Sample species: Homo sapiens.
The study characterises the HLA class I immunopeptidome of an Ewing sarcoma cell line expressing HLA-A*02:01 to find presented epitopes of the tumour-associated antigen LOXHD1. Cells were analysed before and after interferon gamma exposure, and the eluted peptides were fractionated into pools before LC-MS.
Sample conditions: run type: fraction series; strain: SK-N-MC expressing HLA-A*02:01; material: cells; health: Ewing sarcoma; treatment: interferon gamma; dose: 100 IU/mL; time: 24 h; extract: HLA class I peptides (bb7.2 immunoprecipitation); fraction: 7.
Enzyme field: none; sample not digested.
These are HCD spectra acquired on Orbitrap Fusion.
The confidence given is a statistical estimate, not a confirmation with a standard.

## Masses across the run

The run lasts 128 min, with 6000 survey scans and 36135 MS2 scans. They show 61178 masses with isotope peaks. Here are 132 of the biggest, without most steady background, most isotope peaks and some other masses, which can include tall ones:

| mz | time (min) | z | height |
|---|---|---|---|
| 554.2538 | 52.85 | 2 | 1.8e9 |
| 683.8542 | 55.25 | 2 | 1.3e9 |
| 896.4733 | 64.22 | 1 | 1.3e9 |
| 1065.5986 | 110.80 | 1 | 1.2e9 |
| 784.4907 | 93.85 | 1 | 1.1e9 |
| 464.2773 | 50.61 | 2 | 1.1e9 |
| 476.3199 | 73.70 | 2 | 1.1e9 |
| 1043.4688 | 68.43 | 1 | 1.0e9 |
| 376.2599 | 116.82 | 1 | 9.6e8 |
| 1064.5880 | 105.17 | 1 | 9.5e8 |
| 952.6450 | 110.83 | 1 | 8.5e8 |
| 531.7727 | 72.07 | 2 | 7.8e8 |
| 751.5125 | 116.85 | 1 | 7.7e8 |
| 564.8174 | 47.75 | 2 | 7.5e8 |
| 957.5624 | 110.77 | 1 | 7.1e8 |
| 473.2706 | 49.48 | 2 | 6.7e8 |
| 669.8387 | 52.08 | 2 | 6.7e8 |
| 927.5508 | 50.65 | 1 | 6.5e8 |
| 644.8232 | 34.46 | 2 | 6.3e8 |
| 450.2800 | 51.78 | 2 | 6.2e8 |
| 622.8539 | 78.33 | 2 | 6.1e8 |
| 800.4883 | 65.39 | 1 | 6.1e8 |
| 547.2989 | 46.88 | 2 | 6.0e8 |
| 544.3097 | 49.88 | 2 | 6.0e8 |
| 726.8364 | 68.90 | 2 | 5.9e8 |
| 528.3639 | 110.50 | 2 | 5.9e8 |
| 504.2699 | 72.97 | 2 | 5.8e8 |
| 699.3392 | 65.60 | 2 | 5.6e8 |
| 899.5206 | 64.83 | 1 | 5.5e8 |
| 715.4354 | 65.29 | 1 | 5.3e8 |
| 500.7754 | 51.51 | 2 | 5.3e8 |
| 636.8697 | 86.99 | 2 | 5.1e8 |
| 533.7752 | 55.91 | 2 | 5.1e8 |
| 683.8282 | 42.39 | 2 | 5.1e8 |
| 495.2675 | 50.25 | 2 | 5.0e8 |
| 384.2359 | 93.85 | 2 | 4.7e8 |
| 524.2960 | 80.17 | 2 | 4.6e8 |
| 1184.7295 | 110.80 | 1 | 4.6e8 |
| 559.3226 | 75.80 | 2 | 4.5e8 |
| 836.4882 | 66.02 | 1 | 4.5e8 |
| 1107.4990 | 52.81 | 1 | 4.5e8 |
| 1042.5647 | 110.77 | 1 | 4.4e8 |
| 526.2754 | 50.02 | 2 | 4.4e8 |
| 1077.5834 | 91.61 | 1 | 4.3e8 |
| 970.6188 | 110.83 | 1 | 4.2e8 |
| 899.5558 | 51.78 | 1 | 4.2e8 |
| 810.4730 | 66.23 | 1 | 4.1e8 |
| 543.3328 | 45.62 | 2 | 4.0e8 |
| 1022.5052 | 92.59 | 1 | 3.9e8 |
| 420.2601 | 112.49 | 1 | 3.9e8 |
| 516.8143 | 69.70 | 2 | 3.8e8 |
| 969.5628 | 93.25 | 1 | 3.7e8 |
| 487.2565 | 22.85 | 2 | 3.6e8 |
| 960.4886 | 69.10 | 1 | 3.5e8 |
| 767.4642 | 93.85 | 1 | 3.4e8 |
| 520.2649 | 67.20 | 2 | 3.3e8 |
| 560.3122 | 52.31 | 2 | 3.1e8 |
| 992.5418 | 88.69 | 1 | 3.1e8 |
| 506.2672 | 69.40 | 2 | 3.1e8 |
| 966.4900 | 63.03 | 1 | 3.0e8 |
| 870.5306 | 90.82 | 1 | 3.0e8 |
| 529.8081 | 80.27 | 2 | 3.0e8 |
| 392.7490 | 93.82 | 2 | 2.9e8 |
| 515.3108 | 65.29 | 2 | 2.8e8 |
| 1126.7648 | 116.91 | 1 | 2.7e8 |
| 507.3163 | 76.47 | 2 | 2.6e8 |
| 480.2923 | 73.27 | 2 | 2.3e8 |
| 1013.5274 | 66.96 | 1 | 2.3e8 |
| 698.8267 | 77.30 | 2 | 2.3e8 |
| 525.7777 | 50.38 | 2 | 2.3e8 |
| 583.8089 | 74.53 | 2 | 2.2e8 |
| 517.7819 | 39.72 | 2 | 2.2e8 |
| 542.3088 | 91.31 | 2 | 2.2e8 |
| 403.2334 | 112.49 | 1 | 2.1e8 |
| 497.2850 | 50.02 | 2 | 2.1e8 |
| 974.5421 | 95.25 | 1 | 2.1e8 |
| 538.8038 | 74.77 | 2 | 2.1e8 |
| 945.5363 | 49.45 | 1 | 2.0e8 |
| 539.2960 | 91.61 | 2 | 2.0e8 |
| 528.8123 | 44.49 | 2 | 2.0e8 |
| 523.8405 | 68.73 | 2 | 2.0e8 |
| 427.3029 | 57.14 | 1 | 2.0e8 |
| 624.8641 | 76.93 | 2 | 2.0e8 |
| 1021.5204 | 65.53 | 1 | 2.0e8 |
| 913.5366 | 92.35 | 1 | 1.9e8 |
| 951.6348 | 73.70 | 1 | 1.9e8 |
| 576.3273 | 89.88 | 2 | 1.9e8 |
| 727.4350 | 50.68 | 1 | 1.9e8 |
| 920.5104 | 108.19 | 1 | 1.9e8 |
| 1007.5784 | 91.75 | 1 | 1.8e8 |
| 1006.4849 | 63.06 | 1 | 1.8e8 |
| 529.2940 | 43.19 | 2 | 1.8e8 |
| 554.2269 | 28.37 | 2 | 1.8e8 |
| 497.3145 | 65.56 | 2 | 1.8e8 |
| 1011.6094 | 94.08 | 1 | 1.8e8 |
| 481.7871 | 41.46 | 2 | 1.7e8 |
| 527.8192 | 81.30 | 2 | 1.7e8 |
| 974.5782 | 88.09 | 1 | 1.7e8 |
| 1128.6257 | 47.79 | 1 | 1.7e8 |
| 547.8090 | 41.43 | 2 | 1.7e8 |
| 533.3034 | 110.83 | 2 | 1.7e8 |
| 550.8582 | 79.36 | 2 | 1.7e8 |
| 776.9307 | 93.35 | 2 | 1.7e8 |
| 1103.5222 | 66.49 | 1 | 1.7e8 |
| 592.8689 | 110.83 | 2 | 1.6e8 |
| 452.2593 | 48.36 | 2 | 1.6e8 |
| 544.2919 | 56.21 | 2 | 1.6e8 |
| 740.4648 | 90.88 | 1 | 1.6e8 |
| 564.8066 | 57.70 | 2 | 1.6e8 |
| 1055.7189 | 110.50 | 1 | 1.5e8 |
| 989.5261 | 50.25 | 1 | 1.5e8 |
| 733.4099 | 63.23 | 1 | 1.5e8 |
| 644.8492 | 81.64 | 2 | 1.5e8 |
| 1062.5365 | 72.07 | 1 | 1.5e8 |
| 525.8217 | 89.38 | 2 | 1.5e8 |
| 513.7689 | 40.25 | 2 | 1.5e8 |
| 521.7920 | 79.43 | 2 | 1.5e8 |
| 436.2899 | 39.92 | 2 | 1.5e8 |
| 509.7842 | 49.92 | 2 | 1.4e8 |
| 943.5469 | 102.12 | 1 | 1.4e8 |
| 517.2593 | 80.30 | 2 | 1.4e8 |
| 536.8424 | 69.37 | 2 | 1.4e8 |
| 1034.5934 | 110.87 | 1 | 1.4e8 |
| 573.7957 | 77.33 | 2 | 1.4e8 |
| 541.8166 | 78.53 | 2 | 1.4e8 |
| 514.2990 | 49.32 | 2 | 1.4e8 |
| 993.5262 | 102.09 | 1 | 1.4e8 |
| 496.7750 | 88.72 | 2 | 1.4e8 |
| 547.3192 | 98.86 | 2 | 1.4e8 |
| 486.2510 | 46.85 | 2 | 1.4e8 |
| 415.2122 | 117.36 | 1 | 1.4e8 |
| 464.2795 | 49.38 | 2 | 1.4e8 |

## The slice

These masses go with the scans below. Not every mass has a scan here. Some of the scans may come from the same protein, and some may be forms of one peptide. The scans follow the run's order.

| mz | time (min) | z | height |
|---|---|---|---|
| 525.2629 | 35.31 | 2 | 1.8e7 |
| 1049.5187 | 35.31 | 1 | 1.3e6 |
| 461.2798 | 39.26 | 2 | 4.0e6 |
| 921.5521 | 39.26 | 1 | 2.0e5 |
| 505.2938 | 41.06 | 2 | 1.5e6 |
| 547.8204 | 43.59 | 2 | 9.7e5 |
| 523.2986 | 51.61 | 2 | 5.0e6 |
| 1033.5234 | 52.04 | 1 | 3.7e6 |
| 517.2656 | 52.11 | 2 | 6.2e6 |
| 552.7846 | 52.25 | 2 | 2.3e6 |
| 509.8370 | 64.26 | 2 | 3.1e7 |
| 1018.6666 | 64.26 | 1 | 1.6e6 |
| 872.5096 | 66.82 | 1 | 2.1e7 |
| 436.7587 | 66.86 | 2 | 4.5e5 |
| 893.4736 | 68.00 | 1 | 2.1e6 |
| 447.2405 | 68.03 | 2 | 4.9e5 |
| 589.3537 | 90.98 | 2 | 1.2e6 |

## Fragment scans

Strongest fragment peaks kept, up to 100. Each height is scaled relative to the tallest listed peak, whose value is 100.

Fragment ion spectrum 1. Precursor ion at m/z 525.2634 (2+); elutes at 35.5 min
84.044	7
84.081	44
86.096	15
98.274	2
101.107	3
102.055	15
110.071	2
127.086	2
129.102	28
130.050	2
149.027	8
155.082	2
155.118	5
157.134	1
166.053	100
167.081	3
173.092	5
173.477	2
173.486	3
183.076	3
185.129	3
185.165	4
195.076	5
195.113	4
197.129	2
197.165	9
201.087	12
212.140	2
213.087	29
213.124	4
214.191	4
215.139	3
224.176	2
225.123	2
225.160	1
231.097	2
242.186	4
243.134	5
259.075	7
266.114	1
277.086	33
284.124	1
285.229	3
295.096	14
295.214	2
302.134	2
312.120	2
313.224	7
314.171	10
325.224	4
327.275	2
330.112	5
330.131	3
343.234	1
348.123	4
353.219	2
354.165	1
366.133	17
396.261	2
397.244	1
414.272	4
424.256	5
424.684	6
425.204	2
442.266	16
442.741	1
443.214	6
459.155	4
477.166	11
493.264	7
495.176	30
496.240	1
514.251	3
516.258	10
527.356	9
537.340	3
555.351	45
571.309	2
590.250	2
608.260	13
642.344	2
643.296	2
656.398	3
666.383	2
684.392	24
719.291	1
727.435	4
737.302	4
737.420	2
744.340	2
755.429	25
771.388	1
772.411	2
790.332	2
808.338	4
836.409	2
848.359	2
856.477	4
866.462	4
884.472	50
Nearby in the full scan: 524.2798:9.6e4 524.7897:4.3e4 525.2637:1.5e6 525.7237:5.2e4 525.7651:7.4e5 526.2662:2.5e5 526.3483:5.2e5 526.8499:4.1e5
Putative IDs: {"KIAEIEAEM[Oxidation]": "99%"}
Peak identities: 166.053 is y1+, 295.096 is y2+, 366.133 is y3+, 495.176 is y4+, 608.260 is y5+, 737.302 is y6+, 808.338 is y7+, 242.186 is b2+, 313.224 is b3+, 442.266 is b4+, 555.351 is b5+, 684.392 is b6+, 755.429 is b7+, 884.472 is b8+, 442.741 is b8++, 231.097 is y2-CH4SO+, 277.086 is y2-H2O+, 302.134 is y3-CH4SO+, 348.123 is y3-H2O+, 477.166 is y4-H2O+, 590.250 is y5-H2O+, 719.291 is y6-H2O+, 744.340 is y7-CH4SO+, 790.332 is y7-H2O+, 224.176 is b2-H2O+, 225.160 is b2-NH3+, 295.214 is b3-H2O+, 424.256 is b4-H2O+, 213.124 is b4-NH3++, 537.340 is b5-H2O+, 666.383 is b6-H2O+, 737.420 is b7-H2O+, 866.462 is b8-H2O+, 101.107 is a1+, 214.191 is a2+, 285.229 is a3+, 414.272 is a4+, 527.356 is a5+, 656.398 is a6+, 727.435 is a7+, 856.477 is a8+, 493.264 is precursor-CH4SO++, 516.258 is precursor-H2O++, 157.134 is internal IA-CO, 173.092 is internal AE-CO, 183.076 is internal AE-H2O, 185.129 is internal IA, 201.087 is internal AE, 215.139 is internal EI-CO, 225.123 is internal EI-H2O, 243.134 is internal EI, 312.120 is internal EAE-H2O, 314.171 is internal IAE, 330.131 is internal EAE, 443.214 is internal AEIE, 84.044 is immonium E-H2O, 84.081 is immonium K-NH3, 86.096 is immonium L/I, 102.055 is immonium E

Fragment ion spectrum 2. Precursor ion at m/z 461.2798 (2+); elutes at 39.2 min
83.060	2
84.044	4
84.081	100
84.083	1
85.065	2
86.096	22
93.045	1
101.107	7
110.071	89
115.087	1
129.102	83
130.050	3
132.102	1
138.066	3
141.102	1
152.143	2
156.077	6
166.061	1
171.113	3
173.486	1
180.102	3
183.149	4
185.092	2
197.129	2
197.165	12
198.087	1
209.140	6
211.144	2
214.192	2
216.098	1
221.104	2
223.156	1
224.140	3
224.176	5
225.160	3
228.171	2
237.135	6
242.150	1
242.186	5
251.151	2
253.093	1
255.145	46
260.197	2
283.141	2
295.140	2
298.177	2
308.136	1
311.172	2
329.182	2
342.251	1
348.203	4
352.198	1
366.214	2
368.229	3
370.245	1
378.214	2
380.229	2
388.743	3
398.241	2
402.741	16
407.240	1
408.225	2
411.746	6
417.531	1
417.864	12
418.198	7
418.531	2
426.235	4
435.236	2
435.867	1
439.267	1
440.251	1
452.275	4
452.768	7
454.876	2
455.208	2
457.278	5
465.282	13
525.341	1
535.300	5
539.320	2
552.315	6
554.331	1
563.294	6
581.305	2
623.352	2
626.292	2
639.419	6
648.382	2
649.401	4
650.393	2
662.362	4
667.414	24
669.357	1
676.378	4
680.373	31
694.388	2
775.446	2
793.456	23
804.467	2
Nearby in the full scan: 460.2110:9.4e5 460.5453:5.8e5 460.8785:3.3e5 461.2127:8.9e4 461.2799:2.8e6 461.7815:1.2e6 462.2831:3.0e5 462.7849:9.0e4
Putative IDs: {"KLGASPLHV": "99%"}
Peak identities: 255.145 is y2+, 368.229 is y3+, 465.282 is y4+, 552.315 is y5+, 623.352 is y6+, 680.373 is y7+, 793.456 is y8+, 242.186 is b2+, 370.245 is b4+, 457.278 is b5+, 554.331 is b6+, 667.414 is b7+, 804.467 is b8+, 402.741 is b8++, 237.135 is y2-H2O+, 662.362 is y7-H2O+, 775.446 is y8-H2O+, 224.176 is b2-H2O+, 225.160 is b2-NH3+, 439.267 is b5-H2O+, 440.251 is b5-NH3+, 649.401 is b7-H2O+, 650.393 is b7-NH3+, 101.107 is a1+, 214.192 is a2+, 342.251 is a4+, 639.419 is a7+, 452.275 is precursor-H2O++, 452.768 is precursor-NH3++, 171.113 is internal LG, 183.149 is internal PL-CO, 185.092 is internal SP, 198.087 is internal GAS-H2O, 211.144 is internal PL, 216.098 is internal GAS, 223.156 is internal LH-CO, 242.150 is internal LGA, 251.151 is internal LH, 298.177 is internal SPL, 329.182 is internal LGAS, 348.203 is internal PLH, 435.236 is internal SPLH, 84.081 is immonium K-NH3, 86.096 is immonium L/I, 110.071 is immonium H

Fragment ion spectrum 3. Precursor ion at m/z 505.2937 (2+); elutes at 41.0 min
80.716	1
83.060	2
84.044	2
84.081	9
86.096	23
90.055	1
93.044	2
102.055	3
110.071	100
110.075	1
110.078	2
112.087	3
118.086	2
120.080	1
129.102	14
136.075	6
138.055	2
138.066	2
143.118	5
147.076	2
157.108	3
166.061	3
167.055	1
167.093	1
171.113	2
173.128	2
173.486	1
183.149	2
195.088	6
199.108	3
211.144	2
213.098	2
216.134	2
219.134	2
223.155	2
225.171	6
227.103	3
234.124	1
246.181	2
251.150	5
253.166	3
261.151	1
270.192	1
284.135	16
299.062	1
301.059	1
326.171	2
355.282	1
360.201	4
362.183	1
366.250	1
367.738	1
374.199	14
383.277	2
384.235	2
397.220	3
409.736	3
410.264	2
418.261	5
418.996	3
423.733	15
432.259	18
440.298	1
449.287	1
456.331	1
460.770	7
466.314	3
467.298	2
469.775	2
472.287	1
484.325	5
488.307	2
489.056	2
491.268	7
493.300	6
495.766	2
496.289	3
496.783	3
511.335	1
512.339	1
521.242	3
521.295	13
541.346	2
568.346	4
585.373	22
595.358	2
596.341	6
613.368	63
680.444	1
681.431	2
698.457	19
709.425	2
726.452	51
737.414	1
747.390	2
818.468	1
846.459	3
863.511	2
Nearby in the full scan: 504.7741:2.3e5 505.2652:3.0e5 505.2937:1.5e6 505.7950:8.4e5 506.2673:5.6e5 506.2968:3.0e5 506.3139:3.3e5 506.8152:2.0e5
Putative IDs: {"TLRLEIHGA": "90%"}
Peak identities: 90.055 is y1+, 147.076 is y2+, 284.135 is y3+, 397.220 is y4+, 484.325 is b4+, 613.368 is b5+, 726.452 is b6+, 863.511 is b7+, 432.259 is b7++, 460.770 is b8++, 466.314 is b4-H2O+, 467.298 is b4-NH3+, 595.358 is b5-H2O+, 596.341 is b5-NH3+, 709.425 is b6-NH3+, 456.331 is a4+, 585.373 is a5+, 698.457 is a6+, 496.289 is precursor-H2O++, 496.783 is precursor-NH3++, 167.093 is internal HG-CO, 195.088 is internal HG, 223.155 is internal IH-CO, 251.150 is internal IH, 270.192 is internal LR, 383.277 is internal LRL, 84.044 is immonium E-H2O, 86.096 is immonium L/I, 102.055 is immonium E, 110.071 is immonium H, 112.087 is immonium R-NH3

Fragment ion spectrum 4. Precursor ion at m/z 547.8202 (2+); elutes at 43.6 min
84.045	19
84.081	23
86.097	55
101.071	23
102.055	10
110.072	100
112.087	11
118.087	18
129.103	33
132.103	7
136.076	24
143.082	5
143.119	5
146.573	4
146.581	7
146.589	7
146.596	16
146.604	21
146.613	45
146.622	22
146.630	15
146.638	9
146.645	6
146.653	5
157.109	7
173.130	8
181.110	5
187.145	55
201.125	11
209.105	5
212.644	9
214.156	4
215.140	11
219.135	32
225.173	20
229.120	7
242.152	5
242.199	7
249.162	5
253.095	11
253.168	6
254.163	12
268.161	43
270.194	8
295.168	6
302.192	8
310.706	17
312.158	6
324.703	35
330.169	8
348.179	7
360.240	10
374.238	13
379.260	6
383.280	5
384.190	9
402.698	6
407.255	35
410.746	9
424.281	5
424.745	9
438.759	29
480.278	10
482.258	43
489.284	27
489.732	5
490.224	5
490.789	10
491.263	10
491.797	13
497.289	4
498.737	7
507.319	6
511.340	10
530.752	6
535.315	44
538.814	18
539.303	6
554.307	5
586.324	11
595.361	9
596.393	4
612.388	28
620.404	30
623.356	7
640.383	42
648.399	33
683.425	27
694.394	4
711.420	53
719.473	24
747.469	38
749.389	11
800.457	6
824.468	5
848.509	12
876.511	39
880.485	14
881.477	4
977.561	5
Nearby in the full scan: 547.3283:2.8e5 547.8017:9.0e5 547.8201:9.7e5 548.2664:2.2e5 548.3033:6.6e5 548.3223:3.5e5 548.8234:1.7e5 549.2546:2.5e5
Putative IDs: {"RLHQLVETV": "99%"}
Peak identities: 118.087 is y1+, 219.135 is y2+, 348.179 is y3+, 270.194 is b2+, 407.255 is b3+, 535.315 is b4+, 268.161 is b4++, 648.399 is b5+, 324.703 is b5++, 747.469 is b6+, 374.238 is b6++, 876.511 is b7+, 438.759 is b7++, 977.561 is b8+, 489.284 is b8++, 201.125 is y2-H2O+, 330.169 is y3-H2O+, 253.168 is b2-NH3+, 480.278 is b8-H2O++, 242.199 is a2+, 379.260 is a3+, 507.319 is a4+, 620.404 is a5+, 719.473 is a6+, 538.814 is precursor-H2O++, 84.045 is immonium E-H2O, 86.097 is immonium L/I, 101.071 is immonium Q, 102.055 is immonium E, 110.072 is immonium H, 112.087 is immonium R-NH3

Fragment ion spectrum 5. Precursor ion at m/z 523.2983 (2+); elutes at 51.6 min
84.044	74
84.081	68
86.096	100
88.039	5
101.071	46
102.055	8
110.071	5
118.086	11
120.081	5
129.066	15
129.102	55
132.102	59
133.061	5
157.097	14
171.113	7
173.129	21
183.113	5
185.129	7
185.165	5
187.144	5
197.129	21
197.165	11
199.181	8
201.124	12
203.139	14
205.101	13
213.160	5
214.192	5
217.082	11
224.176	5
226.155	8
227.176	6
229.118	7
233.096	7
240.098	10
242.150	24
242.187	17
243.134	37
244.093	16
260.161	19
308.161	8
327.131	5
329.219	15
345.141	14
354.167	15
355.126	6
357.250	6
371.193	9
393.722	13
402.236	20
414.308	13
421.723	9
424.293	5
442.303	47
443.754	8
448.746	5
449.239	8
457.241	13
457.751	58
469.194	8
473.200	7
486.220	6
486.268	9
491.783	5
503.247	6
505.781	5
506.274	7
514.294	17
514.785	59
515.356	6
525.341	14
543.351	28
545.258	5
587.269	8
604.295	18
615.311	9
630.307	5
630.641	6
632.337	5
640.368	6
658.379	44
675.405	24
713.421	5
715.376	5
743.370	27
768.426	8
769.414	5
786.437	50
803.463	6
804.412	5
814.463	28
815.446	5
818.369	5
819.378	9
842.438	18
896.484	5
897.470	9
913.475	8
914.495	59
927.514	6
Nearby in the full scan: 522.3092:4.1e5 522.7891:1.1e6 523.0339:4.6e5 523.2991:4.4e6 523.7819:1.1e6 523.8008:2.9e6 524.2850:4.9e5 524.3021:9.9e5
Putative IDs: {"KLSITDQQL": "99%"}
Peak identities: 132.102 is y1+, 260.161 is y2+, 503.247 is y4+, 604.295 is y5+, 804.412 is y7+, 242.187 is b2+, 329.219 is b3+, 442.303 is b4+, 543.351 is b5+, 658.379 is b6+, 786.437 is b7+, 393.722 is b7++, 914.495 is b8+, 457.751 is b8++, 242.150 is y2-H2O+, 243.134 is y2-NH3+, 371.193 is y3-NH3+, 486.220 is y4-NH3+, 587.269 is y5-NH3+, 224.176 is b2-H2O+, 424.293 is b4-H2O+, 525.341 is b5-H2O+, 640.368 is b6-H2O+, 768.426 is b7-H2O+, 769.414 is b7-NH3+, 896.484 is b8-H2O+, 897.470 is b8-NH3+, 448.746 is b8-H2O++, 449.239 is b8-NH3++, 214.192 is a2+, 414.308 is a4+, 515.356 is a5+, 514.294 is precursor-H2O++, 514.785 is precursor-NH3++, 173.129 is internal LS-CO, 183.113 is internal LS-H2O, 201.124 is internal LS, 217.082 is internal TD, 244.093 is internal DQ, 327.131 is internal TDQ-H2O, 345.141 is internal TDQ, 473.200 is internal TDQQ, 84.044 is immonium Q-NH3, 84.081 is immonium K-NH3, 86.096 is immonium L/I, 88.039 is immonium D, 101.071 is immonium Q

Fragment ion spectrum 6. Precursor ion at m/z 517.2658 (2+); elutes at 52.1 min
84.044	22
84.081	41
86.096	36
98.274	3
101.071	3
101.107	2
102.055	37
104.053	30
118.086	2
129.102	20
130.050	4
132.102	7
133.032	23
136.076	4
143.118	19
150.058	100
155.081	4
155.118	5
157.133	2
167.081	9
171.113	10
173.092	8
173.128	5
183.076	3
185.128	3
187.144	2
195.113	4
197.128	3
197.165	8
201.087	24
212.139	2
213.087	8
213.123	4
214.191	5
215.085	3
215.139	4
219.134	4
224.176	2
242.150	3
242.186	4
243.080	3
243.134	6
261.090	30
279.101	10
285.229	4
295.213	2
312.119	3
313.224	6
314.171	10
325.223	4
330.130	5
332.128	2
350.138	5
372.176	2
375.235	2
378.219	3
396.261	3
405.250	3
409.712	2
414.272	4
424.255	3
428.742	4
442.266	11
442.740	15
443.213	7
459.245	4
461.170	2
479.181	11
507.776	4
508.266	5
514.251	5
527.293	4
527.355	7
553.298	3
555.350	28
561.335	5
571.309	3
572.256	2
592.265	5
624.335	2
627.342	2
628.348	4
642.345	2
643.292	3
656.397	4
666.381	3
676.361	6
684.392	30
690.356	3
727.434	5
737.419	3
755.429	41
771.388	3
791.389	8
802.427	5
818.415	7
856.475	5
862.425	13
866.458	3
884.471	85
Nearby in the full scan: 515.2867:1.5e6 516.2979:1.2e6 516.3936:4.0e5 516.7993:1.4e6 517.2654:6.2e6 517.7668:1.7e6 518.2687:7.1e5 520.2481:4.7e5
Against scan 1, this peptide measures about 16.00 Da lighter. Recurring here: that scan's b2+, b3+, b4+, b5+, b6+, b7+, b8+ and b8++. Moved by the same mass: that scan's y1+ to 150.058, y2+ to 279.101, y3+ to 350.138, y4+ to 479.181, y5+ to 592.265.
Putative IDs: {"KIAEIEAEM": "99%"}
Peak identities: 150.058 is y1+, 279.101 is y2+, 350.138 is y3+, 479.181 is y4+, 592.265 is y5+, 242.186 is b2+, 313.224 is b3+, 442.266 is b4+, 555.350 is b5+, 684.392 is b6+, 755.429 is b7+, 378.219 is b7++, 884.471 is b8+, 442.740 is b8++, 261.090 is y2-H2O+, 332.128 is y3-H2O+, 461.170 is y4-H2O+, 224.176 is b2-H2O+, 295.213 is b3-H2O+, 424.255 is b4-H2O+, 213.123 is b4-NH3++, 666.381 is b6-H2O+, 737.419 is b7-H2O+, 866.458 is b8-H2O+, 101.107 is a1+, 214.191 is a2+, 285.229 is a3+, 414.272 is a4+, 527.355 is a5+, 656.397 is a6+, 727.434 is a7+, 856.475 is a8+, 508.266 is precursor-H2O++, 157.133 is internal IA-CO, 173.092 is internal AE-CO, 183.076 is internal AE-H2O, 185.128 is internal IA, 201.087 is internal AE, 215.139 is internal EI-CO, 243.134 is internal EI, 312.119 is internal EAE-H2O, 314.171 is internal IAE, 330.130 is internal EAE, 372.176 is internal EIE, 443.213 is internal AEIE, 84.044 is immonium E-H2O, 84.081 is immonium K-NH3, 86.096 is immonium L/I, 102.055 is immonium E, 104.053 is immonium M

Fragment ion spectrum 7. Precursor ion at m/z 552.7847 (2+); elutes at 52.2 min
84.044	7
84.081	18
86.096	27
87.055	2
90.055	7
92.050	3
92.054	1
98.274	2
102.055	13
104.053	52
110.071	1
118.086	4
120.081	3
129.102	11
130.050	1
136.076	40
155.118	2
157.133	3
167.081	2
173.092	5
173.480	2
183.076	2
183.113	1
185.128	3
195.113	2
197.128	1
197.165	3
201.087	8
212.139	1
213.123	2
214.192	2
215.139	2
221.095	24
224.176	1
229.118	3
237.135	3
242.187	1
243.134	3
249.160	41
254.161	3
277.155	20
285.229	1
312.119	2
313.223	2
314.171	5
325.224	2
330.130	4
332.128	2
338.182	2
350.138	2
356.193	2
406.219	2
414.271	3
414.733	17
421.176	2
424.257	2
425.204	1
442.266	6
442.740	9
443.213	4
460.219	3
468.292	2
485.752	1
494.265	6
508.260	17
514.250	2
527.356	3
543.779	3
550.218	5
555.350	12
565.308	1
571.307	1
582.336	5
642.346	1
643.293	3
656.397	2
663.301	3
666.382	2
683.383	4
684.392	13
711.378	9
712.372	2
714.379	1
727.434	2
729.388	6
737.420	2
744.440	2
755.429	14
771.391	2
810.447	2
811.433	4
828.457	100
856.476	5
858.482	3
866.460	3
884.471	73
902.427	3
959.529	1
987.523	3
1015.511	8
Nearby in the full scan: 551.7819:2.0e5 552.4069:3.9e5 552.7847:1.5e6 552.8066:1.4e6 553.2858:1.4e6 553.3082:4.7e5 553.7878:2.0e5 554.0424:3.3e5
Compared with scan 6, the neutral mass is about 71.04 Da heavier. The peaks in common include scan 6's b2+, b3+, b4+, b5+, b6+, b7+, b8+ and b8++. Moved by the same mass: scan 6's y1+ to 221.095 (y2+ here), y2+ to 350.138 (y3+ here), y3+ to 421.176 (y4+ here), y4+ to 550.218 (y5+ here), y5+ to 663.301 (y6+ here).
Putative IDs: {"KIAEIEAEMA": "99%"}
Peak identities: 90.055 is y1+, 221.095 is y2+, 350.138 is y3+, 421.176 is y4+, 550.218 is y5+, 663.301 is y6+, 242.187 is b2+, 313.223 is b3+, 442.266 is b4+, 555.350 is b5+, 684.392 is b6+, 755.429 is b7+, 884.471 is b8+, 442.740 is b8++, 1015.511 is b9+, 508.260 is b9++, 332.128 is y3-H2O+, 224.176 is b2-H2O+, 424.257 is b4-H2O+, 666.382 is b6-H2O+, 737.420 is b7-H2O+, 866.460 is b8-H2O+, 214.192 is a2+, 285.229 is a3+, 414.271 is a4+, 527.356 is a5+, 656.397 is a6+, 727.434 is a7+, 856.476 is a8+, 543.779 is precursor-H2O++, 157.133 is internal IA-CO, 173.092 is internal AE-CO, 183.076 is internal AE-H2O, 185.128 is internal IA, 201.087 is internal AE, 215.139 is internal EI-CO, 243.134 is internal EI, 312.119 is internal EAE-H2O, 314.171 is internal IAE, 330.130 is internal EAE, 443.213 is internal AEIE, 84.044 is immonium E-H2O, 84.081 is immonium K-NH3, 86.096 is immonium L/I, 102.055 is immonium E, 104.053 is immonium M
Probably co-isolated: YIPRTLNEV (2+, m/z 552.81): 118.086 is y1+, 277.155 is b2+, 744.440 is b6+, 828.457 is y7+, 858.482 is b7+, 987.523 is b8+

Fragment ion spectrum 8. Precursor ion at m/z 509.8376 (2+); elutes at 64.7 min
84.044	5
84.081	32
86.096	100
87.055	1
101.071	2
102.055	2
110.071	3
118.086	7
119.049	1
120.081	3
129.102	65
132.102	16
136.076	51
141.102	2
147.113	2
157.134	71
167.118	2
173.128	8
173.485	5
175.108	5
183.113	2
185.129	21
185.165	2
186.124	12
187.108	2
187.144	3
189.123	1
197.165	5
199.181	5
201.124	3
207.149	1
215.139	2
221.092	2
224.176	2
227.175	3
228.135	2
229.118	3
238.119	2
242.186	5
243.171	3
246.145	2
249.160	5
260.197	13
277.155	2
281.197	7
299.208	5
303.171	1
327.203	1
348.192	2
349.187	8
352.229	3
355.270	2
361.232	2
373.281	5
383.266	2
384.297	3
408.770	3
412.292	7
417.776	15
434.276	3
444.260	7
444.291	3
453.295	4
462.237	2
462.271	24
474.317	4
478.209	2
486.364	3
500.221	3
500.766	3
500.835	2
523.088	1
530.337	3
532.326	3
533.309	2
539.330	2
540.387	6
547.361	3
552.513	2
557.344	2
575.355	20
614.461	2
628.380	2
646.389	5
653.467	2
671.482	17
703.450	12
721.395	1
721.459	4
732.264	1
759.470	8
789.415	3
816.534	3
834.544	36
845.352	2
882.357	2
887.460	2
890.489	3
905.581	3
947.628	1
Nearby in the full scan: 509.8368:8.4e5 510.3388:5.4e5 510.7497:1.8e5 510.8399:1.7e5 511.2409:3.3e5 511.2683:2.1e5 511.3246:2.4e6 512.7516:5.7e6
Putative IDs: {"ALYGKLLKL": "99%"}
Peak identities: 132.102 is y1+, 260.197 is y2+, 373.281 is y3+, 486.364 is y4+, 614.461 is y5+, 671.482 is y6+, 834.544 is y7+, 417.776 is y7++, 947.628 is y8+, 474.317 is y8++, 185.129 is b2+, 348.192 is b3+, 533.309 is b5+, 646.389 is b6+, 759.470 is b7+, 444.291 is b8++, 242.186 is y2-H2O+, 243.171 is y2-NH3+, 355.270 is y3-H2O+, 167.118 is b2-H2O+, 628.380 is b6-H2O+, 157.134 is a2+, 500.835 is precursor-H2O++, 186.124 is internal GK, 199.181 is internal LL-CO, 221.092 is internal YG, 227.175 is internal LL, 249.160 is internal LY-CO, 277.155 is internal LY, 299.208 is internal GKL, 349.187 is internal YGK, 412.292 is internal GKLL, 462.271 is internal LYGK, 84.081 is immonium K-NH3, 86.096 is immonium L/I, 136.076 is immonium Y

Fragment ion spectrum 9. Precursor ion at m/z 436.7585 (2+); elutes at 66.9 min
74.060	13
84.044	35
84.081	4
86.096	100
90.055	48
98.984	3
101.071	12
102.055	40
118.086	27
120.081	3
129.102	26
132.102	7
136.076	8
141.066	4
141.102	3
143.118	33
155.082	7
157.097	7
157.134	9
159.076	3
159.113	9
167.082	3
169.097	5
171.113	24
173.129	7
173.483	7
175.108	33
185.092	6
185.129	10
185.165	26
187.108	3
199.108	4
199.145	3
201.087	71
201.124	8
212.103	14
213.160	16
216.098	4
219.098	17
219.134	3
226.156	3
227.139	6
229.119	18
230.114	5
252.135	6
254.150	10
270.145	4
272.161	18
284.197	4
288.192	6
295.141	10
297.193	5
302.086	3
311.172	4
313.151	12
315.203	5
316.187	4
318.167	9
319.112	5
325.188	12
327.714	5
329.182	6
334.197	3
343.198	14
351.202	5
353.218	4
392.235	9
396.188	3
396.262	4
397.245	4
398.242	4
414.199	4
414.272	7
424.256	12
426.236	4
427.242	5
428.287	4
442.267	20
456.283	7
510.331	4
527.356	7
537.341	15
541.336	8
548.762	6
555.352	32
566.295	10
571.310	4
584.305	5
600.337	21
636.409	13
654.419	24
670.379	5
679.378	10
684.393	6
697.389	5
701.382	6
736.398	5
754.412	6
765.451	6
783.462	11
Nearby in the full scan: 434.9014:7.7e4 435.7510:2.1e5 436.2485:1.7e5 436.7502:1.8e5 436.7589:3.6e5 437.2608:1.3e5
Putative IDs: {"AVLTGLVEA": "90%"}
Peak identities: 90.055 is y1+, 219.098 is y2+, 318.167 is y3+, 171.113 is b2+, 284.197 is b3+, 442.267 is b5+, 555.352 is b6+, 654.419 is b7+, 783.462 is b8+, 201.087 is y2-H2O+, 571.310 is y6-H2O+, 684.393 is y7-H2O+, 424.256 is b5-H2O+, 537.341 is b6-H2O+, 636.409 is b7-H2O+, 765.451 is b8-H2O+, 143.118 is a2+, 414.272 is a5+, 527.356 is a6+, 74.060 is immonium T, 84.044 is immonium E-H2O, 86.096 is immonium L/I, 102.055 is immonium E
Probably co-isolated: GLTPSQIGV (2+, m/z 436.25): 118.086 is y1+, 175.108 is y2+, 272.161 is b3+, 288.192 is y3+, 584.305 is b6+, 600.337 is y6+, 697.389 is b7+, 701.382 is y7+, 754.412 is b8+

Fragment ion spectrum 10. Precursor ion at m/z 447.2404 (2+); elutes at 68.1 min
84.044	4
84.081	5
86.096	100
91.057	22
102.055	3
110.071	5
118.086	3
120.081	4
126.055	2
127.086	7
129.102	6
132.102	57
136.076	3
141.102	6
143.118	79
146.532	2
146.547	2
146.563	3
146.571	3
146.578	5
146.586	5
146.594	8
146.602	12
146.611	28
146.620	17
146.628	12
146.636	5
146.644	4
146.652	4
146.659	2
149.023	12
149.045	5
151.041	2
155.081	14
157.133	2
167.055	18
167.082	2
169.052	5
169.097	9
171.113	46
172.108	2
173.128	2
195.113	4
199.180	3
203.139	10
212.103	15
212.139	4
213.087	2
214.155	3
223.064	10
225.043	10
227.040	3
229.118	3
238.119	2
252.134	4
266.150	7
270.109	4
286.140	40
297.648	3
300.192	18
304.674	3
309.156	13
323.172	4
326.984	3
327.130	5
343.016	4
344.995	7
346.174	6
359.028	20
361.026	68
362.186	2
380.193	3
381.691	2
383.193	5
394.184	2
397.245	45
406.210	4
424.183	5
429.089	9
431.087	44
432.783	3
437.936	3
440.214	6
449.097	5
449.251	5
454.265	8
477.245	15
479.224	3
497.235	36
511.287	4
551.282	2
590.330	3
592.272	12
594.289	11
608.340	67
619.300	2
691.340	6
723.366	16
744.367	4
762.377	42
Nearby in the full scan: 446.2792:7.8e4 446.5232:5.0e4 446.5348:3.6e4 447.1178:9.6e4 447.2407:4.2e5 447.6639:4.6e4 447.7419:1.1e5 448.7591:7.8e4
Putative IDs: {"GLDPGGPPAL": "99%"}
Peak identities: 132.102 is y1+, 203.139 is y2+, 300.192 is y3+, 397.245 is y4+, 454.265 is y5+, 511.287 is y6+, 608.340 is y7+, 723.366 is y8+, 171.113 is b2+, 286.140 is b3+, 383.193 is b4+, 440.214 is b5+, 497.235 is b6+, 594.289 is b7+, 691.340 is b8+, 762.377 is b9+, 479.224 is b6-H2O+, 744.367 is b9-H2O+, 143.118 is a2+, 127.086 is internal PG-CO, 141.102 is internal PA-CO, 155.081 is internal PG, 169.097 is internal PA, 195.113 is internal PP, 212.103 is internal PGG, 213.087 is internal DP, 229.118 is internal LD, 252.134 is internal GPP, 266.150 is internal PPA, 270.109 is internal DPG, 309.156 is internal PGGP, 323.172 is internal GPPA, 327.130 is internal DPGG, 406.210 is internal PGGPP, 477.245 is internal PGGPPA, 86.096 is immonium L/I

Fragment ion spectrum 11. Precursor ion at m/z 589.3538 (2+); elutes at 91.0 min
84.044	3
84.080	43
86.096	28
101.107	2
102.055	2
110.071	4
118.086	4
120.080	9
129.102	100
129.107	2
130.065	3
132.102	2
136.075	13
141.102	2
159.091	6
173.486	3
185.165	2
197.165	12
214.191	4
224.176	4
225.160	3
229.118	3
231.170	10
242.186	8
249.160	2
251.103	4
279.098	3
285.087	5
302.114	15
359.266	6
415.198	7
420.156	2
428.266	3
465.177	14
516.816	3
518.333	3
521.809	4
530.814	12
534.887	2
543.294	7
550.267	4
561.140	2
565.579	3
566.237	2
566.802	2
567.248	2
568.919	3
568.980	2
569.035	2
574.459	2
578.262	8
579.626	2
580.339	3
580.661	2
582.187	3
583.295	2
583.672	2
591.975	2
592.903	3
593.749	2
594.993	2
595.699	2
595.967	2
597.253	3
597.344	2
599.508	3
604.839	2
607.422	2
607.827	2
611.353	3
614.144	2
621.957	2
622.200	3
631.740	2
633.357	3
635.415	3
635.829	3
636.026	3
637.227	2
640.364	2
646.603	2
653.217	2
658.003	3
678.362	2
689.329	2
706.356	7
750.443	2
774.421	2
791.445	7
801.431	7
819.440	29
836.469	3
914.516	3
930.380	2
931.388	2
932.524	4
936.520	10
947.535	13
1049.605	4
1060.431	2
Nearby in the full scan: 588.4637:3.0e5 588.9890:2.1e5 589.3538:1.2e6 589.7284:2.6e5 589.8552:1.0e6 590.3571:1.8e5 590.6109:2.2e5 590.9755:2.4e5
Putative IDs: {"KIWDYLKLV": "99%"}
Peak identities: 118.086 is y1+, 231.170 is y2+, 359.266 is y3+, 635.415 is y5+, 750.443 is y6+, 936.520 is y7+, 1049.605 is y8+, 242.186 is b2+, 428.266 is b3+, 543.294 is b4+, 706.356 is b5+, 819.440 is b6+, 947.535 is b7+, 530.814 is b8++, 224.176 is b2-H2O+, 225.160 is b2-NH3+, 689.329 is b5-NH3+, 801.431 is b6-H2O+, 521.809 is b8-H2O++, 101.107 is a1+, 214.191 is a2+, 678.362 is a5+, 791.445 is a6+, 415.198 is internal IWD, 465.177 is internal WDY, 518.333 is internal YLKL, 578.262 is internal IWDY, 84.080 is immonium K-NH3, 86.096 is immonium L/I, 136.075 is immonium Y, 159.091 is immonium W

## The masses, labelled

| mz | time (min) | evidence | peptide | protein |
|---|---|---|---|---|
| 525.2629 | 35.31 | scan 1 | KIAEIEAEM[Oxidation] | DRG1 |
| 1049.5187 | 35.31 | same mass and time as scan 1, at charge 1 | KIAEIEAEM[Oxidation] | DRG1 |
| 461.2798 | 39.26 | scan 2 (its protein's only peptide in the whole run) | KLGASPLHV | ATP6AP1 (rests on one peptide) |
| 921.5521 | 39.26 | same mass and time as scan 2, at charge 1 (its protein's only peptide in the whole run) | KLGASPLHV | ATP6AP1 (rests on one peptide) |
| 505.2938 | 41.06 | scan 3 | TLRLEIHGA | SIGLEC1 |
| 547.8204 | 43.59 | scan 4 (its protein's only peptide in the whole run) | RLHQLVETV | RAPGEFL1 (rests on one peptide) |
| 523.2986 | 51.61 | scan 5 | KLSITDQQL | VPS13B |
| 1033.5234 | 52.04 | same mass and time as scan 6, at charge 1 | KIAEIEAEM | DRG1 |
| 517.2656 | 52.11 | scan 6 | KIAEIEAEM | DRG1 |
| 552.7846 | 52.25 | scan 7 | KIAEIEAEMA | DRG1 |
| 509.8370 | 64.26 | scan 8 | ALYGKLLKL | VPS13B |
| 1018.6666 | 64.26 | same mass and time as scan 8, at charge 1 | ALYGKLLKL | VPS13B |
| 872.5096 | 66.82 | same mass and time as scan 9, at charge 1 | AVLTGLVEA | - |
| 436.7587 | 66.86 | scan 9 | AVLTGLVEA | - |
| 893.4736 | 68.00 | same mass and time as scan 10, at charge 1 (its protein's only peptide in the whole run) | GLDPGGPPAL | KIF26A (rests on one peptide) |
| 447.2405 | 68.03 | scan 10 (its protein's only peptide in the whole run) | GLDPGGPPAL | KIF26A (rests on one peptide) |
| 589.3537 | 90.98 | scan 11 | KIWDYLKLV | DRG1 |

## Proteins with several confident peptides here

- Scans 1, 6, 7 and 11: 3 peptides of Developmentally-regulated GTP-binding protein 1 (DRG1, Q9Y295). These scans cover residues 7-16 and 284-292 of its 367 residues.
- Scans 5 and 8: 2 peptides of Intermembrane lipid transfer protein VPS13B (VPS13B, Q7Z7G8). These scans cover residues 263-271 and 766-774 of its 4022 residues.